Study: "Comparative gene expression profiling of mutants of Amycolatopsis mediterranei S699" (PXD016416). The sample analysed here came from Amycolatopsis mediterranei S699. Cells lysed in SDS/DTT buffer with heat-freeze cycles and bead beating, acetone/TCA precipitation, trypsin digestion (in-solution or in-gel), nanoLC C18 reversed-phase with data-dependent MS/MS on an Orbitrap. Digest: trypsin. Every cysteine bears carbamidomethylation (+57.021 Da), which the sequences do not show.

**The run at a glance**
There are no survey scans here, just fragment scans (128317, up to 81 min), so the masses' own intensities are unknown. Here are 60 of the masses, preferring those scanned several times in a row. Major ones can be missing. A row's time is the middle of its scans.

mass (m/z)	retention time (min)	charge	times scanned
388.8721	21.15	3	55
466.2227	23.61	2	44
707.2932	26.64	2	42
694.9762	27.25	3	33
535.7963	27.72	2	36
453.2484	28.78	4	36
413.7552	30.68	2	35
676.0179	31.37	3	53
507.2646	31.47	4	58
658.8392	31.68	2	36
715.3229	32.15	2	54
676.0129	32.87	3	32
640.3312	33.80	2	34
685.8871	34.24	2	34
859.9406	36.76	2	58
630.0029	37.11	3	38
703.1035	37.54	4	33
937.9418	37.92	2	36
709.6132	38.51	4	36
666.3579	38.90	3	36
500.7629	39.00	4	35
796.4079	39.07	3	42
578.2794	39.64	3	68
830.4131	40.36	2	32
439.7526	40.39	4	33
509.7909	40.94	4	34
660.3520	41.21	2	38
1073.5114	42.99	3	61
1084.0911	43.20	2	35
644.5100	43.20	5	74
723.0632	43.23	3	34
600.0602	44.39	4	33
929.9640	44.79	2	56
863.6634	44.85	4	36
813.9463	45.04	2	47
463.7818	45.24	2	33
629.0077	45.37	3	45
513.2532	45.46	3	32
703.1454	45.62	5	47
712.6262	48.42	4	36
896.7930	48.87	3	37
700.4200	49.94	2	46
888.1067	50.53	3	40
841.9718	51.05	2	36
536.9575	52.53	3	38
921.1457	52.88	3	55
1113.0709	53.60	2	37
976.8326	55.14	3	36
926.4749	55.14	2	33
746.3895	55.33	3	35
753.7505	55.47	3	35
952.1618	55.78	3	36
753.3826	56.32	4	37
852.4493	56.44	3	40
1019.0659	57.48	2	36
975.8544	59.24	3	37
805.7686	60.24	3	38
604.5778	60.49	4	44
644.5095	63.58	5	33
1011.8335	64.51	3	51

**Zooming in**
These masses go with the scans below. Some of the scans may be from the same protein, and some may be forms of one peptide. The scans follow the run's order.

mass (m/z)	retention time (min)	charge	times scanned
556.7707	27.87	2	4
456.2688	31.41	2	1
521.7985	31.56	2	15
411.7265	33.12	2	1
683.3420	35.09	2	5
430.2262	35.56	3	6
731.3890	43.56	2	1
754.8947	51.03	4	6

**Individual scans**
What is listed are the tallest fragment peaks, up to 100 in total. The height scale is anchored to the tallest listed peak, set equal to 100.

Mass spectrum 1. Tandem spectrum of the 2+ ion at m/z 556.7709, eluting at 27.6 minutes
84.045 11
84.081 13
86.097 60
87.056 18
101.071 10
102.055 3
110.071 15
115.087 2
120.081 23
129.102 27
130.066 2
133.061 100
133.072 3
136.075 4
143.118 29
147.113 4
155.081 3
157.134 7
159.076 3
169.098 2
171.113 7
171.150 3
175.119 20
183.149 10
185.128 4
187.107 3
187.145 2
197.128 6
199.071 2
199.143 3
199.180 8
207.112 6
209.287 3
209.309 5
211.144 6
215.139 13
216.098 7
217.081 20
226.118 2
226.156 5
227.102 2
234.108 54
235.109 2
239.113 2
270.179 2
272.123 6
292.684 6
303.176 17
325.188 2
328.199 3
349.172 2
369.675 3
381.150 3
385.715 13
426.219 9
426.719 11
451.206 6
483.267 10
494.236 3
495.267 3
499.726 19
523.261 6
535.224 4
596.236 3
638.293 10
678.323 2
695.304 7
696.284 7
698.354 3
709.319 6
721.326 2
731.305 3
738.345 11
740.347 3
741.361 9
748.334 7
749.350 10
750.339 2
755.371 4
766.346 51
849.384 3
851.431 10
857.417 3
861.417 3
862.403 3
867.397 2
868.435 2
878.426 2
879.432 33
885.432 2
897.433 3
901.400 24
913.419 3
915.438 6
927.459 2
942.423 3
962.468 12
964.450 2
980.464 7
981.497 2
Peaks accounted for: 133.061: y1 +N | 234.108: y2 +T | 942.423: y9 | 171.113: b2 +GL | 523.261: b5 +NTH | 638.293: b6 +D | 695.304: b7 +G | 766.346: b8 +A | 879.432: b9 +L | 216.098: y2-H2O | 217.081: y2-NH3 | 709.319: y7-H2O | 748.334: b8-H2O | 861.417: b9-H2O | 862.403: b9-NH3 | 962.468: b10-H2O | 143.118: a2 | 495.267: a5 | 851.431: a9 | 157.134: int. AL-CO | 185.128: int. AL | 187.145: int. LT-CO | 197.128: int. LT-H2O | 215.139: int. LT | 239.113: int. TH | 381.150: int. HDGA | 86.097: imm. L/I | 87.056: imm. N | 110.071: imm. H
Best match: GLNTHDGALTN
Estimated probability: 0.99
Could also be: nothing close
Protein: Alanine dehydrogenase (RAM_40805, A0A9R0P5D0)

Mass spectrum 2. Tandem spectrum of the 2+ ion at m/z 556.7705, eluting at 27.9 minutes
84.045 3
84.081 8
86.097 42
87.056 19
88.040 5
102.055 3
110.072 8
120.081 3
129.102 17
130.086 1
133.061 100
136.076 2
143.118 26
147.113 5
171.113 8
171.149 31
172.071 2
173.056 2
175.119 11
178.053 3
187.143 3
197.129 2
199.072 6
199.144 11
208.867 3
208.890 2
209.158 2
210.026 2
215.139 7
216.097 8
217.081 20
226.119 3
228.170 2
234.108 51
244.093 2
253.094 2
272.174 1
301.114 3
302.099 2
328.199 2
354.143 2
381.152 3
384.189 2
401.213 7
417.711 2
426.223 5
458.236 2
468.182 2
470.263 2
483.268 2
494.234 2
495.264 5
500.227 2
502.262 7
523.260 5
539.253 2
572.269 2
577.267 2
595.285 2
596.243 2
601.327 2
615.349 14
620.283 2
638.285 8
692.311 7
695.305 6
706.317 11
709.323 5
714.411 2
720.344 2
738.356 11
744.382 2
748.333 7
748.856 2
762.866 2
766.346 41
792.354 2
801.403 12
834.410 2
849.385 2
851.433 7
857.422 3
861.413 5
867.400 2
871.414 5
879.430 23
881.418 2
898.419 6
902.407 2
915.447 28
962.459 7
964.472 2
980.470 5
The same precursor as scan 1 and at about the same time. Recurring here: that scan's b2, b5, b6, b7, b8, b9, y1 and y2.
Peaks accounted for: 133.061: y1 +N | 234.108: y2 +T | 171.113: b2 +GL | 523.260: b5 +NTH | 638.285: b6 +D | 695.305: b7 +G | 766.346: b8 +A | 879.430: b9 +L | 980.470: b10 +T | 216.097: y2-H2O | 217.081: y2-NH3 | 572.269: y6-H2O | 709.323: y7-H2O | 620.283: b6-H2O | 748.333: b8-H2O | 861.413: b9-H2O | 962.459: b10-H2O | 143.118: a2 | 495.264: a5 | 738.356: a8 | 851.433: a9 | 173.056: int. DG | 187.143: int. LT-CO | 197.129: int. LT-H2O | 215.139: int. LT | 244.093: int. DGA | 253.094: int. HD | 354.143: int. THD | 381.152: int. HDGA | 468.182: int. NTHD | 86.097: imm. L/I | 87.056: imm. N | 88.040: imm. D | 110.072: imm. H
Best match: GLNTHDGALTN
Estimated probability: 0.99
Could also be: nothing close
Protein: Alanine dehydrogenase (RAM_40805, A0A9R0P5D0)

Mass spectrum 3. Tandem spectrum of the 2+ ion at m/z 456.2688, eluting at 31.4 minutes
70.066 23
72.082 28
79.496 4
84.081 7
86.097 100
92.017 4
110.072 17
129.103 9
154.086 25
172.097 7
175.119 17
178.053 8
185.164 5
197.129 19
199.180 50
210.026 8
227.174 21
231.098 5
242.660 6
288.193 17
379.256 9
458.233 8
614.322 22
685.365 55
Peaks accounted for: 175.119: y1 +R | 458.233: y4 +APD | 614.322: y6 +GV | 685.365: y7 +A | 227.174: b2 +IL | 199.180: a2 | 70.066: imm. P | 72.082: imm. V | 86.097: imm. L/I
Best match: ILAGVAPDR
Estimated probability: 0.80
Could also be: nothing close
Protein: Acetoacetyl-CoA synthase (RAM_01385, A0A9R0NQI6), if the peptide is right

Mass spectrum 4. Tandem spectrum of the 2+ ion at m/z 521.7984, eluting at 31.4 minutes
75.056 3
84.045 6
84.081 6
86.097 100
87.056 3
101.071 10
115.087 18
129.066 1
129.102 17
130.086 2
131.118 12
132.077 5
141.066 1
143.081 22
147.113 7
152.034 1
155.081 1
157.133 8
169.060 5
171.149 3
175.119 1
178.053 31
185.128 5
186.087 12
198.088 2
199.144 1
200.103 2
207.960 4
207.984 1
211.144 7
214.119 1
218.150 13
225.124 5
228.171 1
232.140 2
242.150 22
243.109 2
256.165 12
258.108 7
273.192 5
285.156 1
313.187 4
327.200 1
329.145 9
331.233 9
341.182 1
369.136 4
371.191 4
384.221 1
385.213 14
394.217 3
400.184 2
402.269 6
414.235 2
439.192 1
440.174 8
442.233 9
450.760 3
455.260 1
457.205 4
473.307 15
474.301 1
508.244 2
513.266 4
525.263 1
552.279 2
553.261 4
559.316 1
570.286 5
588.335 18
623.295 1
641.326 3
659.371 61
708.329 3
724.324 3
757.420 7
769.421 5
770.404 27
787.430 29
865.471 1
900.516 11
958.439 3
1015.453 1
Peaks accounted for: 147.113: y1 +K | 218.150: y2 +A | 331.233: y3 +L | 402.269: y4 +A | 473.307: y5 +A | 588.335: y6 +D | 659.371: y7 +A | 787.430: y8 +Q | 394.217: y8^2+ | 900.516: y9 +L | 450.760: y9^2+ | 143.081: b2 +AA | 256.165: b3 +L | 384.221: b4 +Q | 455.260: b5 +A | 570.286: b6 +D | 641.326: b7 +A | 129.102: y1-H2O | 130.086: y1-NH3 | 769.421: y8-H2O | 770.404: y8-NH3 | 385.213: y8-H2O^2+ | 552.279: b6-H2O | 553.261: b6-NH3 | 115.087: a2 | 228.171: a3 | 157.133: int. AL-CO | 185.128: int. AL | 200.103: int. QA | 242.150: int. LQ | 258.108: int. ADA | 313.187: int. ALQ | 327.200: int. AALA | 329.145: int. ADAA | 371.191: int. DAAL | 84.045: imm. Q-NH3 | 84.081: imm. K-NH3 | 86.097: imm. L/I | 101.071: imm. Q
Best match: AALQADAALAK
Estimated probability: 0.99
Could also be: nothing close
Protein: Alanine dehydrogenase (RAM_40805, A0A9R0P5D0)

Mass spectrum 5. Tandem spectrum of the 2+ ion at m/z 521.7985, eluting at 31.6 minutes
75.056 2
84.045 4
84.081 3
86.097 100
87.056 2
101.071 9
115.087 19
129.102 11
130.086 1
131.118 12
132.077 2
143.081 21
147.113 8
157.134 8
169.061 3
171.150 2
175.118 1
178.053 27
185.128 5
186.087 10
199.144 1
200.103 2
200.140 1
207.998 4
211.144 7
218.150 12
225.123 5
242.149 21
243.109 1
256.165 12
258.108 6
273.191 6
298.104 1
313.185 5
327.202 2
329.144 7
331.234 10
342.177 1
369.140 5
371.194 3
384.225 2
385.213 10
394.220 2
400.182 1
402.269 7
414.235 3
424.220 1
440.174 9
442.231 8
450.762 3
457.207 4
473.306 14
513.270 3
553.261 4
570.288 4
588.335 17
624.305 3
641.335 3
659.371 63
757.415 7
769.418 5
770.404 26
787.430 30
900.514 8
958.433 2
The same precursor as scan 4 and at about the same time. Recurring here: that scan's y4, y5, y6, y7, y8, y8^2+, y9 and y9^2+.
Peaks accounted for: 147.113: y1 +K | 218.150: y2 +A | 331.234: y3 +L | 402.269: y4 +A | 473.306: y5 +A | 588.335: y6 +D | 659.371: y7 +A | 787.430: y8 +Q | 394.220: y8^2+ | 900.514: y9 +L | 450.762: y9^2+ | 143.081: b2 +AA | 256.165: b3 +L | 384.225: b4 +Q | 570.288: b6 +AD | 129.102: y1-H2O | 130.086: y1-NH3 | 200.140: y2-H2O | 769.418: y8-H2O | 770.404: y8-NH3 | 385.213: y8-H2O^2+ | 553.261: b6-NH3 | 115.087: a2 | 157.134: int. AL-CO | 185.128: int. AL | 200.103: int. QA | 242.149: int. LQ | 258.108: int. ADA | 313.185: int. ALQ | 327.202: int. AALA | 329.144: int. ADAA | 371.194: int. DAAL | 84.045: imm. Q-NH3 | 84.081: imm. K-NH3 | 86.097: imm. L/I | 101.071: imm. Q
Best match: AALQADAALAK
Estimated probability: 0.99
Could also be: nothing close
Protein: Alanine dehydrogenase (RAM_40805, A0A9R0P5D0)

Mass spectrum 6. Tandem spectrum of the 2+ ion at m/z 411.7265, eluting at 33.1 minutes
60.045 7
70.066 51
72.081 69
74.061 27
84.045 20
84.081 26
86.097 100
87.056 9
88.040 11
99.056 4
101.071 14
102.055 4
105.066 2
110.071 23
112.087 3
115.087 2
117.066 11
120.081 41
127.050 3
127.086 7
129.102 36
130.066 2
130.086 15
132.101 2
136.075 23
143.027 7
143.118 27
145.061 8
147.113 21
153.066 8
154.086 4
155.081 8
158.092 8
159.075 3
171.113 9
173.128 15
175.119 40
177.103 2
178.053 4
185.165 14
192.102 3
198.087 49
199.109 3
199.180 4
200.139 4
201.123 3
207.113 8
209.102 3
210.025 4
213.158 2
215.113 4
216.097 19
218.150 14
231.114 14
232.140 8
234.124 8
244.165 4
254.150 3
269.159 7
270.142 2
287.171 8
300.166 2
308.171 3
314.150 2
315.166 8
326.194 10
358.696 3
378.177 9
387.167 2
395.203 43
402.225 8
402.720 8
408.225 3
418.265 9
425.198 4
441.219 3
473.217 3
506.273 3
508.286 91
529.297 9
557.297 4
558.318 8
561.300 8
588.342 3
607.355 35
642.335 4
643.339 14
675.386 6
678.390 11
Peaks accounted for: 175.119: y1 +R | 232.140: y2 +G | 395.203: y3 +Y | 508.286: y4 +I | 607.355: y5 +V | 678.390: y6 +A | 145.061: b2 +GS | 216.097: b3 +A | 315.166: b4 +V | 158.092: y1-NH3 | 215.113: y2-NH3 | 378.177: y3-NH3 | 127.050: b2-H2O | 198.087: b3-H2O | 117.066: a2 | 287.171: a4 | 402.720: p-H2O^2+ | 143.118: int. AV-CO | 159.075: int. SA | 171.113: int. AV | 185.165: int. VI-CO | 213.158: int. VI | 60.045: imm. S | 72.081: imm. V | 86.097: imm. L/I | 112.087: imm. R-NH3 | 136.075: imm. Y
Best match: GSAVIYGR
Estimated probability: 0.99
Could also be: nothing close
Protein: Acetoacetyl-CoA synthase (RAM_01385, A0A9R0NQI6)

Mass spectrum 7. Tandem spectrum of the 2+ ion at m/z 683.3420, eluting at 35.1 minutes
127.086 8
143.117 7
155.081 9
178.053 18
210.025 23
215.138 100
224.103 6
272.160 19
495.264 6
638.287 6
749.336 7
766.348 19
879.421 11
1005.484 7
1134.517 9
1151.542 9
Against scan 1, this peptide measures about 253.14 Da heavier. The peaks in common include scan 1's b6, b8 and b9.
Peaks accounted for: 215.138: y2 +PV | 272.160: y3 +G | 638.287: b6 | 766.348: b8 +GA | 879.421: b9 +L | 1151.542: b12 +TNG | 1134.517: b12-NH3 | 143.117: a2 | 127.086: int. GP-CO | 155.081: int. GP
Best match: GLNTHDGALTNGPV
Estimated probability: 0.90
Could also be: nothing close
Protein: Alanine dehydrogenase (RAM_40805, A0A9R0P5D0)

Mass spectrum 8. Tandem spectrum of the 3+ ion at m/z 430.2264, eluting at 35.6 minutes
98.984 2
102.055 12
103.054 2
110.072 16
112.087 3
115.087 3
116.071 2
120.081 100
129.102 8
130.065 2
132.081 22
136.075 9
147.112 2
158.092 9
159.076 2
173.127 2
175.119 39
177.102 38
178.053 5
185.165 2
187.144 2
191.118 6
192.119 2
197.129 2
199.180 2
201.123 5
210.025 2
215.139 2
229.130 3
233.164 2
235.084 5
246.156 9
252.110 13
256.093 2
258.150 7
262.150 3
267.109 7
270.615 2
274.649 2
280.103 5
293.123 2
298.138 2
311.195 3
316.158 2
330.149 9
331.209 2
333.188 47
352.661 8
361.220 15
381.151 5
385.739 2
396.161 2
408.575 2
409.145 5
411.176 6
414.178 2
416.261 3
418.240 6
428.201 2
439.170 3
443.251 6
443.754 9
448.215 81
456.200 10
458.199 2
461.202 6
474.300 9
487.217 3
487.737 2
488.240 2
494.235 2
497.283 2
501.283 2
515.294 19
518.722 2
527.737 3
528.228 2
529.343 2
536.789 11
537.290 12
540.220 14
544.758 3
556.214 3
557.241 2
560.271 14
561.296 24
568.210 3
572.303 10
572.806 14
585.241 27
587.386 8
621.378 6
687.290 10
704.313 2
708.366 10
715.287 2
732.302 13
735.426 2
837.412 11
Peaks accounted for: nothing assigned
Best match: no reliable match

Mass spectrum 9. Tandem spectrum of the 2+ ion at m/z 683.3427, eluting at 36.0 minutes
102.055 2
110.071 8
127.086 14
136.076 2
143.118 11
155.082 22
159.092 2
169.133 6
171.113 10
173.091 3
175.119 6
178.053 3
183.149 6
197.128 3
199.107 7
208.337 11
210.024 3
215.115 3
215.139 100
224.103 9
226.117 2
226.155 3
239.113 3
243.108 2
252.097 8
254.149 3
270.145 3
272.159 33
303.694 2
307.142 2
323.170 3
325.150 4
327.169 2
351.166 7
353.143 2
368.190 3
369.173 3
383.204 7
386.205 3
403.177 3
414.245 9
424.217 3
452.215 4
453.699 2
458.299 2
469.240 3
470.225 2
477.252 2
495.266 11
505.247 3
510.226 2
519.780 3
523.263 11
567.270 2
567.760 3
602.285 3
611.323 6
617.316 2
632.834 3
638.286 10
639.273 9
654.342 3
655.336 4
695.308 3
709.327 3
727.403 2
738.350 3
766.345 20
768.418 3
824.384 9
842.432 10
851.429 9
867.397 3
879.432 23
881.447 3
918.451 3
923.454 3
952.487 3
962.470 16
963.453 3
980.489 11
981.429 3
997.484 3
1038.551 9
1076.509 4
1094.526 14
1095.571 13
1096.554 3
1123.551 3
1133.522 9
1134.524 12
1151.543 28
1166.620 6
The same precursor as scan 7. Shared peaks include scan 7's b6, b8, b9, b12, y2 and y3.
Peaks accounted for: 215.139: y2 +PV | 272.159: y3 +G | 171.113: b2 +GL | 386.205: b4 +NT | 523.263: b5 +H | 638.286: b6 +D | 695.308: b7 +G | 766.345: b8 +A | 879.432: b9 +L | 980.489: b10 +T | 1094.526: b11 +N | 1151.543: b12 +G | 197.128: y2-H2O | 254.149: y3-H2O | 469.240: y5-H2O | 470.225: y5-NH3 | 654.342: y7-NH3 | 368.190: b4-H2O | 369.173: b4-NH3 | 505.247: b5-H2O | 962.470: b10-H2O | 963.453: b10-NH3 | 1076.509: b11-H2O | 1133.522: b12-H2O | 1134.524: b12-NH3 | 567.270: b12-H2O^2+ | 567.760: b12-NH3^2+ | 143.118: a2 | 495.266: a5 | 738.350: a8 | 952.487: a10 | 1123.551: a12 | 127.086: int. GP-CO | 155.082: int. GP | 239.113: int. TH | 110.071: imm. H
Best match: GLNTHDGALTNGPV
Estimated probability: 0.99
Could also be: nothing close
Protein: Alanine dehydrogenase (RAM_40805, A0A9R0P5D0)

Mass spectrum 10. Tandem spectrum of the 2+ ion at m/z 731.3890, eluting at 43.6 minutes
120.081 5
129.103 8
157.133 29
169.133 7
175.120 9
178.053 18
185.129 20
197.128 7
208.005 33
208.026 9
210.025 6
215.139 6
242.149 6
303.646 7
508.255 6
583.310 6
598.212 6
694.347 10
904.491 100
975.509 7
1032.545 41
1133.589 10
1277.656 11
Peaks accounted for: 175.120: y1 +R | 508.255: y4 +EGF | 694.347: y6 +SV | 904.491: y8 +PL | 975.509: y9 +A | 1032.545: y10 +G | 1133.589: y11 +T | 1277.656: y13 +GS | 185.129: b2 +AL | 242.149: b3 +G | 157.133: a2 | 583.310: int. PLSVEG | 120.081: imm. F
Best match: ALGSTGAPLSVEGFR
Estimated probability: 0.99
Could also be: nothing close
Protein: Acetoacetyl-CoA synthase (RAM_01385, A0A9R0NQI6)

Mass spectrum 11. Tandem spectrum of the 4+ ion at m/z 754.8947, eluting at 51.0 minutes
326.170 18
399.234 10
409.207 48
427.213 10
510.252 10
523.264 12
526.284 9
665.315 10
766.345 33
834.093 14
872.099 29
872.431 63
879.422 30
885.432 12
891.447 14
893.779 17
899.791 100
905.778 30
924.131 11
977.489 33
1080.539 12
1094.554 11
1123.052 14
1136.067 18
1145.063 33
Relative to scan 9, this peptide measures about 1650.88 Da heavier. Recurring here: scan 9's b5, b8 and b9.
Peaks accounted for: 523.264: b5 | 766.345: b8 +DGA | 879.422: b9 +L | 977.489: b20^2+ | 1094.554: b22^2+ +PH | 1145.063: b23^2+ +T | 872.099: b26^3+ +PLD | 905.778: b27^3+ +T | 665.315: b14-H2O^2+ | 1136.067: b23-H2O^2+ | 326.170: int. DLP | 427.213: int. TPLD | 526.284: int. PLDTV | 872.431: b26^3+ isotope
Best match: GLNTHDGALTNGPVAVAHDLPHTPLDTVLA
Estimated probability: 0.90
Could also be: nothing close
Protein: Alanine dehydrogenase (RAM_40805, A0A9R0P5D0)

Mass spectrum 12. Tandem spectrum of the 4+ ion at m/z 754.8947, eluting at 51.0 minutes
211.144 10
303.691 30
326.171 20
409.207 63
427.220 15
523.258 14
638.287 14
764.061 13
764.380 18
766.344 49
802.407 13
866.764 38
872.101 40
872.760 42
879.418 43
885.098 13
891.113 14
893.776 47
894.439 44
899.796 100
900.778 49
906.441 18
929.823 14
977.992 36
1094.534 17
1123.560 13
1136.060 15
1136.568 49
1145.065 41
The same precursor as scan 11 and at about the same time. Shared peaks include that scan's b5, b8, b9, b23^2+ and b26^3+.
Peaks accounted for: 523.258: b5 | 638.287: b6 +D | 766.344: b8 +GA | 879.418: b9 +L | 1094.534: b11 +TN | 1145.065: b23^2+ | 872.101: b26^3+ +PLD | 1136.060: b23-H2O^2+ | 1136.568: b23-NH3^2+ | 326.171: int. DLP
Best match: GLNTHDGALTNGPVAVAHDLPHTPLDTVLA
Estimated probability: 0.60
Could also be: nothing close
Protein: Alanine dehydrogenase (RAM_40805, A0A9R0P5D0), if the peptide is right

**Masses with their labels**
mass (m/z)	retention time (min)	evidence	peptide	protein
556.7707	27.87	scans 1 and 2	GLNTHDGALTN	Alanine dehydrogenase (A0A9R0P5D0)
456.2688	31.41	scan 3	ILAGVAPDR (uncertain)	Acetoacetyl-CoA synthase (A0A9R0NQI6), if the peptide is right
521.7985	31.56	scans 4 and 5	AALQADAALAK	Alanine dehydrogenase (A0A9R0P5D0)
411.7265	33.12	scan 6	GSAVIYGR	Acetoacetyl-CoA synthase (A0A9R0NQI6)
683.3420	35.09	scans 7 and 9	GLNTHDGALTNGPV	Alanine dehydrogenase (A0A9R0P5D0)
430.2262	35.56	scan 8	unlabelled	-
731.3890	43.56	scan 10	ALGSTGAPLSVEGFR	Acetoacetyl-CoA synthase (A0A9R0NQI6)
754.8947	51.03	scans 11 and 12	GLNTHDGALTNGPVAVAHDLPHTPLDTVLA	Alanine dehydrogenase (A0A9R0P5D0)

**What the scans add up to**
- Scans 1, 2, 4, 5, 7, 9 and 11: 4 peptides of Alanine dehydrogenase (RAM_40805, A0A9R0P5D0). These scans cover residues 331-371 of its 371 residues. Scan 12 may belong here too.
- Scans 6 and 10: 2 peptides of Acetoacetyl-CoA synthase (RAM_01385, A0A9R0NQI6). These scans cover residues 394-408 and 519-526 of its 659 residues. Scan 3 may belong here too.